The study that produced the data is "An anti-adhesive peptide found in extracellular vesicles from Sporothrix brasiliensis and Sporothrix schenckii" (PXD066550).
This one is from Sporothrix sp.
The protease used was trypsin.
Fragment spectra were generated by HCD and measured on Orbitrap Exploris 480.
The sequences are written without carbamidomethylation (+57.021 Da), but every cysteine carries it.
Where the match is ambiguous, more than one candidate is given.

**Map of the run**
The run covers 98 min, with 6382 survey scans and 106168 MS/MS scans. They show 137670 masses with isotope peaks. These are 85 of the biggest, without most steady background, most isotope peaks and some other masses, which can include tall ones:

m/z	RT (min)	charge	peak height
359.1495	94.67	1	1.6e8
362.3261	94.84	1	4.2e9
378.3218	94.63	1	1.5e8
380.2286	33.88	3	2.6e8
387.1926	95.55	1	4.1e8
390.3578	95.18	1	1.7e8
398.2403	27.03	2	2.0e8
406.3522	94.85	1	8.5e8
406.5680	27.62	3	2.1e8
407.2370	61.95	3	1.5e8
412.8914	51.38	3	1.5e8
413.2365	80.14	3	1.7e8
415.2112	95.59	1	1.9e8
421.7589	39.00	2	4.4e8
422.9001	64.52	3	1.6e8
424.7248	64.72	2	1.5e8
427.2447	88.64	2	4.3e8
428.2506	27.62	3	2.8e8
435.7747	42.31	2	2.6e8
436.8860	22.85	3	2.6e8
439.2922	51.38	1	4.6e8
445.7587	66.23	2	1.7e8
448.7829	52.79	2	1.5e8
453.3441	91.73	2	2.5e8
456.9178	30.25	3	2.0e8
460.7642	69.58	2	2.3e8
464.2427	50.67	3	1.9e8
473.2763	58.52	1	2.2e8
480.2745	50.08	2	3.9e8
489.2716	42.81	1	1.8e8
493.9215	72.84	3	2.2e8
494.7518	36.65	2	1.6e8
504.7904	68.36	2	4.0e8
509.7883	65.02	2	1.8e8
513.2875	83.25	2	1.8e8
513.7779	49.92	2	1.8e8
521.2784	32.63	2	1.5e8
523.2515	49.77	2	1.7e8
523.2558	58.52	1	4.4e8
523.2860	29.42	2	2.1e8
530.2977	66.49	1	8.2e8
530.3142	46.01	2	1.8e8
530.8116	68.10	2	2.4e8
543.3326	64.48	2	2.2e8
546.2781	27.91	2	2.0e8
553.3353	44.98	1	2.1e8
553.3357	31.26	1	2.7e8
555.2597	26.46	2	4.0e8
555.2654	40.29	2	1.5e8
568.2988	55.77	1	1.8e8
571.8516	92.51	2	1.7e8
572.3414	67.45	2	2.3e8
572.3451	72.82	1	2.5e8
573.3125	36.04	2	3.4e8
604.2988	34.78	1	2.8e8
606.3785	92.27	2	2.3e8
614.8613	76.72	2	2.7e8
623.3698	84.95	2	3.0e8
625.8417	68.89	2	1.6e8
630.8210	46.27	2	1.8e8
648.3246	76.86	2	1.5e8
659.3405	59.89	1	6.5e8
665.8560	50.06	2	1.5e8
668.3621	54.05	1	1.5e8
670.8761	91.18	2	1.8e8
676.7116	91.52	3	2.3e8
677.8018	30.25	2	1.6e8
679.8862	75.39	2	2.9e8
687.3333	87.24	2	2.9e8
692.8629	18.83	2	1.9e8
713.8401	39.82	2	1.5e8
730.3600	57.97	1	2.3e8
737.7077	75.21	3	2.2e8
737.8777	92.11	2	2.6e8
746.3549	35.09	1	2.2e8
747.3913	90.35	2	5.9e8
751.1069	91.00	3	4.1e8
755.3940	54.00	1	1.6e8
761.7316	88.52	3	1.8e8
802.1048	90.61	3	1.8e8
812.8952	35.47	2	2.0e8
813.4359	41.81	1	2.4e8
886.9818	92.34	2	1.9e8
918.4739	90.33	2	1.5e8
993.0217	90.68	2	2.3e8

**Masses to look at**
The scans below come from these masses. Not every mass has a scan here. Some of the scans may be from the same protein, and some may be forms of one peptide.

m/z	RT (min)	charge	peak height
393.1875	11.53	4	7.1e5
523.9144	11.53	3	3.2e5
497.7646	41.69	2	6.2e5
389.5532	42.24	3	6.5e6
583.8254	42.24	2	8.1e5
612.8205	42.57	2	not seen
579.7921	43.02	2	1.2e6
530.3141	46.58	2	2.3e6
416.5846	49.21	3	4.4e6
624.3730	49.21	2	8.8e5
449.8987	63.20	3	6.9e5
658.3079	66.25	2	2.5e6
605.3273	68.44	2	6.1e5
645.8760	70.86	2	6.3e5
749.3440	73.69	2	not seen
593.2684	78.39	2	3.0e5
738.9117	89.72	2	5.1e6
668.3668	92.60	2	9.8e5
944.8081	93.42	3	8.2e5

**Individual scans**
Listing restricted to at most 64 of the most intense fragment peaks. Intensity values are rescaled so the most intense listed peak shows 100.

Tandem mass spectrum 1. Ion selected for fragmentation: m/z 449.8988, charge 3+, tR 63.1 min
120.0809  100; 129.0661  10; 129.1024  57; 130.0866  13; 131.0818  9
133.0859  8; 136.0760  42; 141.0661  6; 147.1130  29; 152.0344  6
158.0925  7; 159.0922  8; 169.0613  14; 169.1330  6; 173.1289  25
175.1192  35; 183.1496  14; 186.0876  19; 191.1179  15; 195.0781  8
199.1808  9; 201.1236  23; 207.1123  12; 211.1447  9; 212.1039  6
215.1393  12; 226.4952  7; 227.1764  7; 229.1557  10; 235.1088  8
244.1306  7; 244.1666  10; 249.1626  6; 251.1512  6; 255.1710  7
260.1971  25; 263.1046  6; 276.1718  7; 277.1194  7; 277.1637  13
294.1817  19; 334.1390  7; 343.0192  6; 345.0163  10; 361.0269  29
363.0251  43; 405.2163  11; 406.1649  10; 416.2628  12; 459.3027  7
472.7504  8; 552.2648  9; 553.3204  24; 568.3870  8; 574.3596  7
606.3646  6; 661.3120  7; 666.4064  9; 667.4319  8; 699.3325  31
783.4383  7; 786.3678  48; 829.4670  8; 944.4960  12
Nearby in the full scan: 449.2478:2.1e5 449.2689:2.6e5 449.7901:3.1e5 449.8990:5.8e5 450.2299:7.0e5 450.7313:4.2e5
Ion assignments: y1 +R (175.1192), y3 +QL (416.2628), y4 +H (553.3204), y4²⁺ (277.1637), y5 +L (666.4064), y6 +Y (829.4670), y7 +D (944.4960), y7²⁺ (472.7504), b2 +GQ (186.0876), b2-NH3 (169.0613), a2 (158.0925), int AFD (334.1390), F immonium (120.0809), Y immonium (136.0760)
Top hit: GQAFDYLHQLR, very high
Protein: Exportin-T (LOS1, A0ABP0CL43, Sporothrix eucalyptigena)

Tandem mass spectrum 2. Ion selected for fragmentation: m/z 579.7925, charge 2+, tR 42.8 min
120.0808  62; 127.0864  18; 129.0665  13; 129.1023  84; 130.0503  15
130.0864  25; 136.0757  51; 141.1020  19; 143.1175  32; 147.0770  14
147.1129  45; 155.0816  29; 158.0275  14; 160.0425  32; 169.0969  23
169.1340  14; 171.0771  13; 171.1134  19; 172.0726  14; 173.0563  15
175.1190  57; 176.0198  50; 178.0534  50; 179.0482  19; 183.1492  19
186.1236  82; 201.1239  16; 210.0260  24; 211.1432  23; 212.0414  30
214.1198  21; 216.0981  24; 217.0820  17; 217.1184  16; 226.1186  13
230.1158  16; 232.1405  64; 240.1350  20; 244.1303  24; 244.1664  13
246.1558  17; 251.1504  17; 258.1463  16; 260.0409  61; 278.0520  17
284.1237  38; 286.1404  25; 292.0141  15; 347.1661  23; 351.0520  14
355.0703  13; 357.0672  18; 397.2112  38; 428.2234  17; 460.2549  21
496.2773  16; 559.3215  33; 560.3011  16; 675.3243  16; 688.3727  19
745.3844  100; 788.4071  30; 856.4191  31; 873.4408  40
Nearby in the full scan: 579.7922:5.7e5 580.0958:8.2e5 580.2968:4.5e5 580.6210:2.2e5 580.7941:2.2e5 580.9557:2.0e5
Ion assignments: y1 +R (175.1190), y2 +G (232.1405), y3 +D (347.1661), y4 +I (460.2549), y5 +V (559.3215), y7 +GE (745.3844), y8 +Q (873.4408), b2 +DG (173.0563), b3 +L (286.1404), y8-NH3 (856.4191), y8-H2O²⁺ (428.2234), a3 (258.1463)
Top hit: DGLQGEVIDGR, very high
Protein: RRM domain-containing protein (SEUCBS140593_009336, A0ABP0CWQ7, Sporothrix eucalyptigena)

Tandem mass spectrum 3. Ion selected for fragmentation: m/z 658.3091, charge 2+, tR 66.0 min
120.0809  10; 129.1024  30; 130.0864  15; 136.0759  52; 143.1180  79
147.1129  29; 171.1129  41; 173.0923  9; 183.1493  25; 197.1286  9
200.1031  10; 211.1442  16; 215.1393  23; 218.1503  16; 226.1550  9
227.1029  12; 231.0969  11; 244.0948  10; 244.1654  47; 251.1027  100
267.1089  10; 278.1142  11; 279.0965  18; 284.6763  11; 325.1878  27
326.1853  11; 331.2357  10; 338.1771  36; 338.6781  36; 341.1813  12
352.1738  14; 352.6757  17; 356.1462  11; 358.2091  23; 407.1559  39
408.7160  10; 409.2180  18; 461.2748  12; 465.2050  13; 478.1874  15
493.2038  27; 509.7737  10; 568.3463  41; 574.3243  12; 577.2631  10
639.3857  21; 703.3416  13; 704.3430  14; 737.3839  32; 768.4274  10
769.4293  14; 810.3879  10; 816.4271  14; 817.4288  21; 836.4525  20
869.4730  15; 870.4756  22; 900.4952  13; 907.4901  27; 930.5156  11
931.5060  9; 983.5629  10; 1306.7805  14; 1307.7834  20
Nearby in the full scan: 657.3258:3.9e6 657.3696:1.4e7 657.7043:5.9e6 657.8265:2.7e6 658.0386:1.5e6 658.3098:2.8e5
Ion assignments: y7 (810.3879), a2 (173.0923), F immonium (120.0809), Y immonium (136.0759)
Top hit: EAYAASSWAFGR, low
Protein: Endoplasmic reticulum-Golgi intermediate compartment protein (ERV46, A0ABP0BIL1, Sporothrix eucalyptigena), if the peptide is right
Looks chimeric with: DYQAVYNEIAK, charge 2, m/z 657.32; its peaks: y1 (147.1129), y2 (218.1503), b2 (279.0965), y3 (331.2357), b3 (407.1559), b5 (577.2631), y6 (737.3839), y7 (836.4525), y8 (907.4901)

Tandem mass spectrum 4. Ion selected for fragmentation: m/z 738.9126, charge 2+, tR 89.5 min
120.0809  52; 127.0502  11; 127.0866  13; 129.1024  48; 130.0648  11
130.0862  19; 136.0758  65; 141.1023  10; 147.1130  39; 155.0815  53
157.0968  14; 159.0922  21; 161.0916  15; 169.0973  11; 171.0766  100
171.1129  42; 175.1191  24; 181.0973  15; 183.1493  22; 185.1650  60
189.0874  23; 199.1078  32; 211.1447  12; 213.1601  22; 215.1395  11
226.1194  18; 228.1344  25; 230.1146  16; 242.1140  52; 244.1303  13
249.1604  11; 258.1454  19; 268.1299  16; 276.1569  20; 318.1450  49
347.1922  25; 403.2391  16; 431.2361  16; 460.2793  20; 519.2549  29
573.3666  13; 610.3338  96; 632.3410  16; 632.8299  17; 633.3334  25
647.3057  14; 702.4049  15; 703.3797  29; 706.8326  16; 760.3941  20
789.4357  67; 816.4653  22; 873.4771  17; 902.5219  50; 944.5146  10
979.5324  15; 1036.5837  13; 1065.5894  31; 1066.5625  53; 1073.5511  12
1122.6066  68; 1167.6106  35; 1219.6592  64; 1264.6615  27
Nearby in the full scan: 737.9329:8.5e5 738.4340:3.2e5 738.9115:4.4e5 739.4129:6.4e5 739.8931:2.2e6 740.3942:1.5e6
Ion assignments: y1 +K (147.1130), y2 +E (276.1569), y4 +GW (519.2549), y5 +L (632.3410), y6 +A (703.3797), y7 +L (816.4653), y8 +Y (979.5324), y9 +S (1066.5625), y10 +T (1167.6106), y11 +P (1264.6615), y11²⁺ (632.8299), b2 +IV (213.1601), y1-H2O (129.1024), y1-NH3 (130.0862), y2-H2O (258.1454), a2 (185.1650), Y immonium (136.0758), W immonium (159.0922), y11²⁺ 13C (633.3334)
Top hit: IVPTSYLALGWEK, very high
Protein: Endoplasmic reticulum-Golgi intermediate compartment protein (ERV46, A0ABP0BIL1, Sporothrix eucalyptigena)

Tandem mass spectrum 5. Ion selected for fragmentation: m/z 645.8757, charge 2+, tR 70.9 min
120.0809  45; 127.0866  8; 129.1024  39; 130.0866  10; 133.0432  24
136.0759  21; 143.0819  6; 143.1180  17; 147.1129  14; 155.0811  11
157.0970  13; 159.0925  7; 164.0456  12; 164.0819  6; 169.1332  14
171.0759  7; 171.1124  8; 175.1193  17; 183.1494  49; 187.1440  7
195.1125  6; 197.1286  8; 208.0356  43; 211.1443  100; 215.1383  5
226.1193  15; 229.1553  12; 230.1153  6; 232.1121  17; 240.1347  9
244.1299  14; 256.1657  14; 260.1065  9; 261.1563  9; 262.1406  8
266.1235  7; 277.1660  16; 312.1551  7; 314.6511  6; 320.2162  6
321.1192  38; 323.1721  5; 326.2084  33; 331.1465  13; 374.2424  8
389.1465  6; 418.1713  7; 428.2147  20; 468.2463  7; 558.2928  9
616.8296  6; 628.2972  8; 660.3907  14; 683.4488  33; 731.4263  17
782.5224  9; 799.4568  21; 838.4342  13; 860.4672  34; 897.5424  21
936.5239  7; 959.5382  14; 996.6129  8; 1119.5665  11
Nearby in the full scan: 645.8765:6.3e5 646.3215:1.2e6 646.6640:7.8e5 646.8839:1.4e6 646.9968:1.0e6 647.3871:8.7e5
Ion assignments: y1 +K (147.1129), y2 +D (262.1406), y7 (799.4568), y8 +H (936.5239), b1 +[Carbamyl]-I (157.0970), b2 +V (256.1657), y1-NH3 (130.0866), y2-H2O (244.1299), a1 (129.1024)
Top hit: [Carbamyl]-IVVHPELVVDK, low
Protein: Endoplasmic reticulum-Golgi intermediate compartment protein (ERV46, A0ABP0BIL1, Sporothrix eucalyptigena), if the peptide is right

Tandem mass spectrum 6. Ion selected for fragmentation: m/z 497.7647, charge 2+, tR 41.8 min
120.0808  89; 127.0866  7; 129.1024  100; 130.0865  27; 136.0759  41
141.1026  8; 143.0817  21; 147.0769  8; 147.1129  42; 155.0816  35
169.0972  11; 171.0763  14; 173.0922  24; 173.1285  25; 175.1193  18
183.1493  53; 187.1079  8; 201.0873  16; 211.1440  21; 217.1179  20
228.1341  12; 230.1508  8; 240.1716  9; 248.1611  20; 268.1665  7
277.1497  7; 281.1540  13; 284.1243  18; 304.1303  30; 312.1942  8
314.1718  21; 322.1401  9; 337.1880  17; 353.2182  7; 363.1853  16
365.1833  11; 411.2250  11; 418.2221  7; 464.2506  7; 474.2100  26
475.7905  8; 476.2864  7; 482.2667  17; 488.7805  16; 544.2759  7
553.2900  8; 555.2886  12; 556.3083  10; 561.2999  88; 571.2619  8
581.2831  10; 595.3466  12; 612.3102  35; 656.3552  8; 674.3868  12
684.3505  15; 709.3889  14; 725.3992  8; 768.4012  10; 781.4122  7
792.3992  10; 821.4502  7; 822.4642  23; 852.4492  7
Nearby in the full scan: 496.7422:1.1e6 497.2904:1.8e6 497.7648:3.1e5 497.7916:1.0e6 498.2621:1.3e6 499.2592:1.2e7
Ion assignments: y1 +K (147.1129), y7 (781.4122), y8 +A (852.4492), b2 +AA (143.0817), y1-H2O (129.1024), y1-NH3 (130.0865), y2-NH3 (277.1497), F immonium (120.0808)
Top hit: AAASAIESFK, high
Protein: Ribonucleotide-diphosphate reductase (RNR), small subunit (RNR2, A0ABP0DBL7, Sporothrix epigloea)

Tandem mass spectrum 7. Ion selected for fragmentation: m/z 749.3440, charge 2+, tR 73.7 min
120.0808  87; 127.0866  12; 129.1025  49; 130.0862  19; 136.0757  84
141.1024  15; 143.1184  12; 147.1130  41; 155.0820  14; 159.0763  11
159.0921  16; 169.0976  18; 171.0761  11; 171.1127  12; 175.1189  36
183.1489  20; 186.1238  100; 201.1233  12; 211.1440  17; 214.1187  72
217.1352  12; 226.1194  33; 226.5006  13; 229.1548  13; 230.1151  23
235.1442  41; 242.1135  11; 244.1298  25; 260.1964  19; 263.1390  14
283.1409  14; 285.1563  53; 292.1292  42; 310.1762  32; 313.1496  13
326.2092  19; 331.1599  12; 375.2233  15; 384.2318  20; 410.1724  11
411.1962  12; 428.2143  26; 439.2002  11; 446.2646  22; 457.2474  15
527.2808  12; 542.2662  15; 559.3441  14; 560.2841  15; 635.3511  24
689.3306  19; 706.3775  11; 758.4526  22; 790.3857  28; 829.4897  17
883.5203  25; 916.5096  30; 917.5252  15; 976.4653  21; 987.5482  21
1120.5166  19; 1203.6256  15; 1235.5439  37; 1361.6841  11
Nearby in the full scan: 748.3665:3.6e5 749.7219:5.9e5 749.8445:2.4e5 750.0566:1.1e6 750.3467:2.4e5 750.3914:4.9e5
Ion assignments: y1 +R (175.1189), y5 (689.3306), y6 +T (790.3857), y7 +W (976.4653), y9 +GS (1120.5166), y10 +D (1235.5439), b2 +VY (263.1390), a2 (235.1442), Y immonium (136.0757), W immonium (159.0921)
Top hit: VYDGSWTEWAQR, very high
Protein: Rhodanese domain-containing protein (SEUCBS140593_003843, A0ABP0BI60, Sporothrix eucalyptigena)

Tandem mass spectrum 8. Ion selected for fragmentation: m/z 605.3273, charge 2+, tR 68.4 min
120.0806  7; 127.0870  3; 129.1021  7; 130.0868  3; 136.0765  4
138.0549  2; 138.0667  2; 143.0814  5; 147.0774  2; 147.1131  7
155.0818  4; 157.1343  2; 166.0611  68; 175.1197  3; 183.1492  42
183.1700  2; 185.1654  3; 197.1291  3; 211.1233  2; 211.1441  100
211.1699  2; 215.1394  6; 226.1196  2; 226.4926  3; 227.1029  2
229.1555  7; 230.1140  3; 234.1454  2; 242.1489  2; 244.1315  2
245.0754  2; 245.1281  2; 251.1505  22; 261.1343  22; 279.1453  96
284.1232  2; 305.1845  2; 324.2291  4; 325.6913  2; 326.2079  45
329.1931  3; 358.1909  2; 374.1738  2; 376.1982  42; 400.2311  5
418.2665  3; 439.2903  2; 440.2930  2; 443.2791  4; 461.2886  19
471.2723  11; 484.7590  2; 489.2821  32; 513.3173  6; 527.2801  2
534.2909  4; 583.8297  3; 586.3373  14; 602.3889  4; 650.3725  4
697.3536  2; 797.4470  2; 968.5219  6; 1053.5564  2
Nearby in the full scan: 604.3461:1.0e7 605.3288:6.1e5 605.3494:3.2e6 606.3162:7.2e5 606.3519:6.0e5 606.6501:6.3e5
Ion assignments: y1 +R (175.1197), y3 +PG (329.1931), y4 +A (400.2311), y5 +I (513.3173), y6 +H (650.3725), y6²⁺ (325.6913), y7 +F (797.4470), y9 +GN (968.5219), y9²⁺ (484.7590), y10²⁺ +V (534.2909), b1 +[Carbamyl]-V (143.0814), b2 +V (242.1489), b6 (697.3536), F immonium (120.0806)
Top hit: [Carbamyl]-VVGNFHIAPGR, low
Protein: Endoplasmic reticulum-Golgi intermediate compartment protein (ERV46, A0ABP0BIL1, Sporothrix eucalyptigena), if the peptide is right

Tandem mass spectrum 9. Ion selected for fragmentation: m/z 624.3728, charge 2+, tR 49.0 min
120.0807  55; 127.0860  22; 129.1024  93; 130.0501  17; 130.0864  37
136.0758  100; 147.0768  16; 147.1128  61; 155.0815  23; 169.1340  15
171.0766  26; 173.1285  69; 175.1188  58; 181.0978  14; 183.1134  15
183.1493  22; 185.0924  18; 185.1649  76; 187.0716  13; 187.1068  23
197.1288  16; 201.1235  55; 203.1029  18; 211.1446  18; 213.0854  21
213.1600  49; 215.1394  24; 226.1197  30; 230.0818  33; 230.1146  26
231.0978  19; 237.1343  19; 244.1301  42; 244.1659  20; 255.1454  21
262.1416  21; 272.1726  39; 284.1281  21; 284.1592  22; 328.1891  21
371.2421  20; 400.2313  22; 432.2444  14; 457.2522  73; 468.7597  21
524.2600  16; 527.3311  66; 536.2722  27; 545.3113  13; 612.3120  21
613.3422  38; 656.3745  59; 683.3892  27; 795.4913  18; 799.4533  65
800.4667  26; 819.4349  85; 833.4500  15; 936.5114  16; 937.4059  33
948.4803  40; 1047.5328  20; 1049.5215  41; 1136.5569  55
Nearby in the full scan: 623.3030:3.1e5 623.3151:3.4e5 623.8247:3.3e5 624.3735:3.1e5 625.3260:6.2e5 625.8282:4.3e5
Ion assignments: y1 +K (147.1128), y2 +D (262.1416), y7 (799.4533), y7²⁺ (400.2313), y8 +H (936.5114), y8²⁺ (468.7597), b2 +IV (213.1600), y1-H2O (129.1024), y1-NH3 (130.0864), y2-H2O (244.1301), a2 (185.1649)
Top hit: IVVHPELVVDK, very high
Protein: Endoplasmic reticulum-Golgi intermediate compartment protein (ERV46, A0ABP0BIL1, Sporothrix eucalyptigena)

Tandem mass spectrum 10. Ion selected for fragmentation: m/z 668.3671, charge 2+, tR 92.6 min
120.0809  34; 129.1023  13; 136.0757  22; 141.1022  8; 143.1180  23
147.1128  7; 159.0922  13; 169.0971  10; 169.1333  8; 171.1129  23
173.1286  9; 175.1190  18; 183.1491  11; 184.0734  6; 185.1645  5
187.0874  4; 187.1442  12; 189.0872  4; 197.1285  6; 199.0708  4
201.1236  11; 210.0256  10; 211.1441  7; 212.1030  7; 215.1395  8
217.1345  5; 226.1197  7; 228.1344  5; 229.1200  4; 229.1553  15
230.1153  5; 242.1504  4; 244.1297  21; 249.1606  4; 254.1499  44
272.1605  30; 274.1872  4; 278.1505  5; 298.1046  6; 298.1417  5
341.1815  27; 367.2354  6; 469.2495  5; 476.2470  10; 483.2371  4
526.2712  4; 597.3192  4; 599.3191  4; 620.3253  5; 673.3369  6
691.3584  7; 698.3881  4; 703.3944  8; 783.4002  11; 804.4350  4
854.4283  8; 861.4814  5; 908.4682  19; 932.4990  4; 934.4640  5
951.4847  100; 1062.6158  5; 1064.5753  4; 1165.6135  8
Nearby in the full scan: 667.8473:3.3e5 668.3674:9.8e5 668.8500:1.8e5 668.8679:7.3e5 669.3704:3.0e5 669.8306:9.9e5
Ion assignments: y1 +R (175.1190), y3 +FF (469.2495), y4 +Q (597.3192), y5 +W (783.4002), y6 +A (854.4283), y7 +P (951.4847), y7²⁺ (476.2470), y8 +I (1064.5753), y9 +T (1165.6135), b2 +AV (171.1129), b3 +T (272.1605), y7-NH3 (934.4640), b3-H2O (254.1499), b4-H2O (367.2354), a2 (143.1180), int PA-CO (141.1022), int PA (169.0971), int VT-CO (173.1286), int IP-CO (183.1491), int TI-CO (187.1442), int TI-H2O (197.1285), int VT (201.1236), int IP (211.1441), int TI (215.1395), int PAWQ (483.2371), F immonium (120.0809), W immonium (159.0922)
Top hit: AVTIPAWQFFR, very high
Protein: ubiquitinyl hydrolase 1 (SEUCBS140593_000650, A0ABP0ARS1, Sporothrix eucalyptigena)

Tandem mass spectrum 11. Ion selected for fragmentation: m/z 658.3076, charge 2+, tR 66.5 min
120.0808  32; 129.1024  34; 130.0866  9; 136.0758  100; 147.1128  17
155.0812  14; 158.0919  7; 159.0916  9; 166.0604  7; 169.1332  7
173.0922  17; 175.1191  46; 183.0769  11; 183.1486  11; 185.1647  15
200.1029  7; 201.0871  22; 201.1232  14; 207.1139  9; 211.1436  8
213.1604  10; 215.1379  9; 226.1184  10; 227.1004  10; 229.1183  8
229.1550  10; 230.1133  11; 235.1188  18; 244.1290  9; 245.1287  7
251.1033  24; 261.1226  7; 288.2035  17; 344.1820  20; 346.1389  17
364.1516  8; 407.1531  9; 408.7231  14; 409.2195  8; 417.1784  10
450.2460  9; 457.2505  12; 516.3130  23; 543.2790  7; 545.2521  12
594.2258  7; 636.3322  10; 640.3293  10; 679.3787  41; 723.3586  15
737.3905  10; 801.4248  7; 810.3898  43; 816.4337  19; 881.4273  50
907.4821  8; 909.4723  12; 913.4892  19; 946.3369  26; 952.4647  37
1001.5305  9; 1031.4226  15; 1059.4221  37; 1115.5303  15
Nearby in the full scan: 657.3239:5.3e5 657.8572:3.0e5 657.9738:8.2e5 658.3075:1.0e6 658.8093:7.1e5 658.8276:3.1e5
Ion assignments: y1 +R (175.1191), y4 +AFG (450.2460), y5 +W (636.3322), y6 +S (723.3586), y7 +S (810.3898), y8 +A (881.4273), y9 +A (952.4647), y10 +Y (1115.5303), b2 +EA (201.0871), b3 +Y (364.1516), y1-NH3 (158.0919), b2-H2O (183.0769), b3-H2O (346.1389), b4-H2O (417.1784), a2 (173.0922), int AAS (230.1133), F immonium (120.0808), Y immonium (136.0758), W immonium (159.0916)
Top hit: EAYAASSWAFGR, very high
Protein: Endoplasmic reticulum-Golgi intermediate compartment protein (ERV46, A0ABP0BIL1, Sporothrix eucalyptigena)

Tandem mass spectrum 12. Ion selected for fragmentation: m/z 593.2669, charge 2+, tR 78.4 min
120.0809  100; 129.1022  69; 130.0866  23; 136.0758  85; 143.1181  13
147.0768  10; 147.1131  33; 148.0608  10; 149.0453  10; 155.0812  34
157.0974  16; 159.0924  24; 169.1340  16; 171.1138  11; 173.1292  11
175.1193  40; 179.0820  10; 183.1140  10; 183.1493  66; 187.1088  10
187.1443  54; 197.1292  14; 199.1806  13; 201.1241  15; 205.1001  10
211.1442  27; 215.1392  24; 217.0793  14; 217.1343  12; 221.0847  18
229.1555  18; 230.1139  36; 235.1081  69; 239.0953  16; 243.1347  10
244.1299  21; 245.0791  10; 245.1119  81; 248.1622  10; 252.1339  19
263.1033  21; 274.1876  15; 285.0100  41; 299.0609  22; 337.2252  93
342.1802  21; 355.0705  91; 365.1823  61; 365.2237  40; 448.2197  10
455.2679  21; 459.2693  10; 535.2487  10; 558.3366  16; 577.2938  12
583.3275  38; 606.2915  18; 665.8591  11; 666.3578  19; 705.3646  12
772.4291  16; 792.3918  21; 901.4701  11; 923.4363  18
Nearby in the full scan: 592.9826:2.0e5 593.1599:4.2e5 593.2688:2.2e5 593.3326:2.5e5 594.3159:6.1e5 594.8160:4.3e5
Ion assignments: y1 +K (147.1131), y3 +WD (448.2197), y4 +S (535.2487), y5 +A (606.2915), y6 +V (705.3646), y8 +M[Oxidation]A (923.4363), b2 +DF (263.1033), y1-H2O (129.1022), y1-NH3 (130.0866), y2-H2O (244.1299), y2-NH3 (245.1119), a2 (235.1081), F immonium (120.0809), W immonium (159.0924)
Top hit: DFM[Oxidation]AVASWDK, very high
Protein: RNA export factor gle2 (GLE2, A0ABP0C510, Sporothrix eucalyptigena)

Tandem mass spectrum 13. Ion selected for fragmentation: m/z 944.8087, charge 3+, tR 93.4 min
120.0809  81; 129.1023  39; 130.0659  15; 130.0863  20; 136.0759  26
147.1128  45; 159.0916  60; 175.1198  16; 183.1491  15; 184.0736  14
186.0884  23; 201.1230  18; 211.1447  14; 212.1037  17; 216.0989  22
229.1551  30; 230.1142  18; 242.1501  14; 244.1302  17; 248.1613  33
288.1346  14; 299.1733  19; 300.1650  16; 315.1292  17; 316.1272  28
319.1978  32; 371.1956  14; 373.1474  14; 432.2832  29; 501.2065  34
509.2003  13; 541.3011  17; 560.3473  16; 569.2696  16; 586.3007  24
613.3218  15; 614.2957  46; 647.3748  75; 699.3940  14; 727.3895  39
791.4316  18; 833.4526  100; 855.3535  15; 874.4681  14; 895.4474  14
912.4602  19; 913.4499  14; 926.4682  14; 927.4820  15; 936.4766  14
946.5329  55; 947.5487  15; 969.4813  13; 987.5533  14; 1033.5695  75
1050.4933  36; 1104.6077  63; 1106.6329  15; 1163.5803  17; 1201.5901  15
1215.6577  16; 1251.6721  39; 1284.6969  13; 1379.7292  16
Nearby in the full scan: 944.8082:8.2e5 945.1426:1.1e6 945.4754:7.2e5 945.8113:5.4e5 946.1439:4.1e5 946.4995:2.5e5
Ion assignments: y1 +K (147.1128), y2 +T (248.1613), y3 +A (319.1978), y4 +L (432.2832), y5 +Q (560.3473), y6 +S (647.3748), y7 +W (833.4526), y8 +L (946.5329), y9 +S (1033.5695), y10 +A (1104.6077), y11 +F (1251.6721), y12 +Q (1379.7292), b2 +WE (316.1272), b3 +G (373.1474), b4 +Q (501.2065), b5 +I (614.2957), b8 +IGQ (912.4602), b9 +G (969.4813), y1-H2O (129.1023), y1-NH3 (130.0863), a2 (288.1346), a5 (586.3007), int GQ (186.0884), int SL (201.1230), int GGP (212.1037), int SQ (216.0989), int QI (242.1501), int GQI (299.1733), int EGQ (315.1292), F immonium (120.0809), W immonium (159.0916)
Top hit: WEGQIIGQGGPSNEQFASLWSQLATK, very high
Protein: cellulase (SEUCBS140593_008974, A0ABP0CU78, Sporothrix eucalyptigena)
Looks chimeric with: DLAALELLGGVTNICSDK, charge 2, m/z 944.99; its peaks: b4 (371.1956), y4 (509.2003), b6 (613.3218), y10 (1050.4933), y11 (1163.5803)

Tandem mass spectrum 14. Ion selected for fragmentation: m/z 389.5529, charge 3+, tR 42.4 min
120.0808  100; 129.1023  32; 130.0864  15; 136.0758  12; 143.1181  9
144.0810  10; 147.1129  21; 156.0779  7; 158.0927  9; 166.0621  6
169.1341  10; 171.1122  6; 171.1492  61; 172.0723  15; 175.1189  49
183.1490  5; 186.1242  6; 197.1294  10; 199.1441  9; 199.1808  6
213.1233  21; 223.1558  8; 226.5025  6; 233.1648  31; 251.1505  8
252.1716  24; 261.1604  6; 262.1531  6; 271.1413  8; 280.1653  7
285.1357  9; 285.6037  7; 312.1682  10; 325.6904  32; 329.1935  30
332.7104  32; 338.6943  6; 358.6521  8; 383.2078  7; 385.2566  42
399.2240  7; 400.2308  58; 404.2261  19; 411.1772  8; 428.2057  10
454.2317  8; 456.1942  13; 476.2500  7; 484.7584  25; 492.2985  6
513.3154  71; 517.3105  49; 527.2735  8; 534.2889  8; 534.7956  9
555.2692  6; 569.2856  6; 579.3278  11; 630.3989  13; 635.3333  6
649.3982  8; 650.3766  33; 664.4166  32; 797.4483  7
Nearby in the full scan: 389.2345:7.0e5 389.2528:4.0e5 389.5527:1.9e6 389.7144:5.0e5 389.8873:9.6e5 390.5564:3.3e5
Ion assignments: y1 +R (175.1189), y3 +PG (329.1935), y4 +A (400.2308), y5 +I (513.3154), y6 +H (650.3766), y6²⁺ (325.6904), y7 +F (797.4483), y7²⁺ (399.2240), y9²⁺ +GN (484.7584), y10²⁺ +V (534.2889), b2 +VV (199.1441), y1-NH3 (158.0927), y3-NH3 (312.1682), y4-NH3 (383.2078), a2 (171.1492), int GN (172.0723), int HI-CO (223.1558), int HI (251.1505), int VGN (271.1413), int FH (285.1357), F immonium (120.0808), y10²⁺ 13C (534.7956)
Top hit: VVGNFHIAPGR, very high
Protein: Endoplasmic reticulum-Golgi intermediate compartment protein (ERV46, A0ABP0BIL1, Sporothrix eucalyptigena)

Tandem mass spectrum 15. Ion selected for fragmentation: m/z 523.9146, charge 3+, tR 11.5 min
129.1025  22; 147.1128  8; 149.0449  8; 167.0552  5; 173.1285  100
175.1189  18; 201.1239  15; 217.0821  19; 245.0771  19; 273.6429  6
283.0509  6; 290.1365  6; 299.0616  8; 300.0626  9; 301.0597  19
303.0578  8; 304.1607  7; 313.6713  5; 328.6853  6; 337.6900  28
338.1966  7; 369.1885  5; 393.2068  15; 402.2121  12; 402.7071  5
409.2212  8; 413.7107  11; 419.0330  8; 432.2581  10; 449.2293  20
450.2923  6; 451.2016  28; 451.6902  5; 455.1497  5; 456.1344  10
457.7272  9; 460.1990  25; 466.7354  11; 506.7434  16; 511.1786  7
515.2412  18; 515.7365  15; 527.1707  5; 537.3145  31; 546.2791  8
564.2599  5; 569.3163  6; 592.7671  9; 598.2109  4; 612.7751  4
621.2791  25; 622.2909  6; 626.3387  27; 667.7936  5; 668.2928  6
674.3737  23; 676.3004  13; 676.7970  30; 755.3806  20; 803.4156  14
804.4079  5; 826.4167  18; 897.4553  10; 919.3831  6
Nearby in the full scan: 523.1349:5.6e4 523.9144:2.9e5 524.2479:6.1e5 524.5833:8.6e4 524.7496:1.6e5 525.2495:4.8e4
Ion assignments: y1 +R (175.1189), y2 +E (304.1607), y3 +K (432.2581), y4 +H (569.3163), y5 +G (626.3387), y5²⁺ (313.6713), y6 +E (755.3806), y7 +A (826.4167), y7²⁺ (413.7107), y8 +A (897.4553), y8²⁺ (449.2293), y9²⁺ +D (506.7434), y10²⁺ +D (564.2599), y11²⁺ +G (592.7671), y12²⁺ +G (621.2791), b2 +SL (201.1239), y6-H2O²⁺ (369.1885), y12-NH3²⁺ (612.7751), y13-H2O²⁺ (676.3004), y13-NH3²⁺ (676.7970), a2 (173.1285)
Top hit: SLQGGDDAAEGHKER, very high
Protein: Endoplasmic reticulum-Golgi intermediate compartment protein (ERV46, A0ABP0BIL1, Sporothrix eucalyptigena)

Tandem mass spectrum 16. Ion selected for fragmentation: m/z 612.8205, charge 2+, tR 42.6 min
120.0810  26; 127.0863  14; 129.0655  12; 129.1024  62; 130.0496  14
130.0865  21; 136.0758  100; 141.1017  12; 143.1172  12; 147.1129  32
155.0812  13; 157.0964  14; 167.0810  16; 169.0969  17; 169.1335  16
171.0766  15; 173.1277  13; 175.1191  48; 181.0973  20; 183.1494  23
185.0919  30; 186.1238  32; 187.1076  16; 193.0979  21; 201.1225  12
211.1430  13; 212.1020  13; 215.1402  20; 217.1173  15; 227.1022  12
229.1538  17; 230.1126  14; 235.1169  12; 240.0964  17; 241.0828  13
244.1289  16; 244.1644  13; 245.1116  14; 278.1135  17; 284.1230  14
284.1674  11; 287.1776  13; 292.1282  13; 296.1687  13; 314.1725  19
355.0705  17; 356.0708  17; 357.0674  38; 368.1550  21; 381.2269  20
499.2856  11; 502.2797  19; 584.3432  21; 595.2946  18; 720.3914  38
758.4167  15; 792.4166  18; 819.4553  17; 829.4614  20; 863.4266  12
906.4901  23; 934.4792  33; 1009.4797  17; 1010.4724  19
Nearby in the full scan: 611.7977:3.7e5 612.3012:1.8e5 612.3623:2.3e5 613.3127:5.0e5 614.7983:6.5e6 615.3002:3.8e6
Ion assignments: y1 +K (147.1129), y8 (720.3914), y9 +V (819.4553), y10 +S (906.4901), y11²⁺ +P (502.2797), y1-H2O (129.1024), y1-NH3 (130.0865), y2-NH3 (201.1225), a2 (193.0979), int SVG (244.1289), Y immonium (136.0758)
Top hit: GYPSVGGSITSAK via the M+1 peak, high
Protein: RNA export factor gle2 (GLE2, A0ABP0C510, Sporothrix eucalyptigena)

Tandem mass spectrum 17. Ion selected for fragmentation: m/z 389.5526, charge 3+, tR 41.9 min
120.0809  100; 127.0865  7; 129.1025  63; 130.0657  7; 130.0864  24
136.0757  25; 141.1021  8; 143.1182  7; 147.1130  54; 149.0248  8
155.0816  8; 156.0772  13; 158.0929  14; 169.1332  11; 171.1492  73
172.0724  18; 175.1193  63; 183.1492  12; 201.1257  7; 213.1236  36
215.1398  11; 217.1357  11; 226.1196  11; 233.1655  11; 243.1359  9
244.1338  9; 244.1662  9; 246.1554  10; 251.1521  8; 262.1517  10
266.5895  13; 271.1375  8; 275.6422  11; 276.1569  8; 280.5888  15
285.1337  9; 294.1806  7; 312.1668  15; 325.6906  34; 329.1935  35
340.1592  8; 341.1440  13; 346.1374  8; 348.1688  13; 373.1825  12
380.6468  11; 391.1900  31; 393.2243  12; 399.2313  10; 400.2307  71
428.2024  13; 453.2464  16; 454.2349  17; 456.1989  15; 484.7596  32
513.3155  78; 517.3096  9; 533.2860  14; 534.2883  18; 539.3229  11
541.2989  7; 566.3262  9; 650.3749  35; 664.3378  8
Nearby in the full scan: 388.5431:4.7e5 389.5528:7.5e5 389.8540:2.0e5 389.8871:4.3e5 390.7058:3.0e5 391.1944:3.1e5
Same precursor as scan 14. Recurring here: that scan's y1, y3, y4, y5, y6, y6²⁺, y9²⁺ and y10²⁺.
Ion assignments: y1 +R (175.1193), y3 +PG (329.1935), y4 +A (400.2307), y5 +I (513.3155), y6 +H (650.3749), y6²⁺ (325.6906), y9²⁺ +GNF (484.7596), y10²⁺ +V (534.2883), y1-NH3 (158.0929), y3-NH3 (312.1668), a2 (171.1492), int PG-CO (127.0865), int PG (155.0816), int GN (172.0724), int APG (226.1196), int HI (251.1521), int FH (285.1337), int GNFH (456.1989), F immonium (120.0809)
Top hit: VVGNFHIAPGR, very high
Protein: Endoplasmic reticulum-Golgi intermediate compartment protein (ERV46, A0ABP0BIL1, Sporothrix eucalyptigena)

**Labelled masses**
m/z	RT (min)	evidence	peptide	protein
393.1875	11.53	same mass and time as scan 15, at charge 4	SLQGGDDAAEGHKER	ERV46
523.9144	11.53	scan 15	SLQGGDDAAEGHKER	ERV46
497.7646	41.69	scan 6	AAASAIESFK	RNR2
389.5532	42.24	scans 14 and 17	VVGNFHIAPGR	ERV46
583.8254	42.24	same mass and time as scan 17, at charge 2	VVGNFHIAPGR	ERV46
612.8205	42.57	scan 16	GYPSVGGSITSAK via the M+1 peak	GLE2
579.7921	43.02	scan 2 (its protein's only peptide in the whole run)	DGLQGEVIDGR	RRM domain-containing protein (A0ABP0CWQ7) (rests on one peptide)
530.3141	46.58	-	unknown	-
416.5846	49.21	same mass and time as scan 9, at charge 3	IVVHPELVVDK	ERV46
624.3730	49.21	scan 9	IVVHPELVVDK	ERV46
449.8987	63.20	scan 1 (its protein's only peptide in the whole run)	GQAFDYLHQLR	LOS1 (rests on one peptide)
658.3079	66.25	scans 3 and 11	EAYAASSWAFGR	ERV46
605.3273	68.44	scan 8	[Carbamyl]-VVGNFHIAPGR (only a guess)	ERV46, if the peptide is right
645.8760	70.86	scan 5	[Carbamyl]-IVVHPELVVDK (only a guess)	ERV46, if the peptide is right
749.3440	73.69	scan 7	VYDGSWTEWAQR	Rhodanese domain-containing protein (A0ABP0BI60)
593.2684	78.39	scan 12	DFM[Oxidation]AVASWDK	GLE2
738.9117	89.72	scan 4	IVPTSYLALGWEK	ERV46
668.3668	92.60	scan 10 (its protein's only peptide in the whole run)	AVTIPAWQFFR	ubiquitinyl hydrolase 1 (A0ABP0ARS1) (rests on one peptide)
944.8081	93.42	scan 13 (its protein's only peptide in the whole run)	WEGQIIGQGGPSNEQFASLWSQLATK	cellulase (A0ABP0CU78) (rests on one peptide)

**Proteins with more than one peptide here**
- Scans 4, 9, 11, 14, 15 and 17: 5 peptides of Endoplasmic reticulum-Golgi intermediate compartment protein (ERV46, A0ABP0BIL1, Sporothrix eucalyptigena). These scans cover residues 52-62, 166-177, 212-222, 309-321 and 363-377 of its 448 residues. Scans 3, 5 and 8 may belong here too.
- Scans 12 and 16: 2 peptides of RNA export factor gle2 (GLE2, A0ABP0C510, Sporothrix eucalyptigena). These scans cover residues 47-56 and 297-309 of its 359 residues.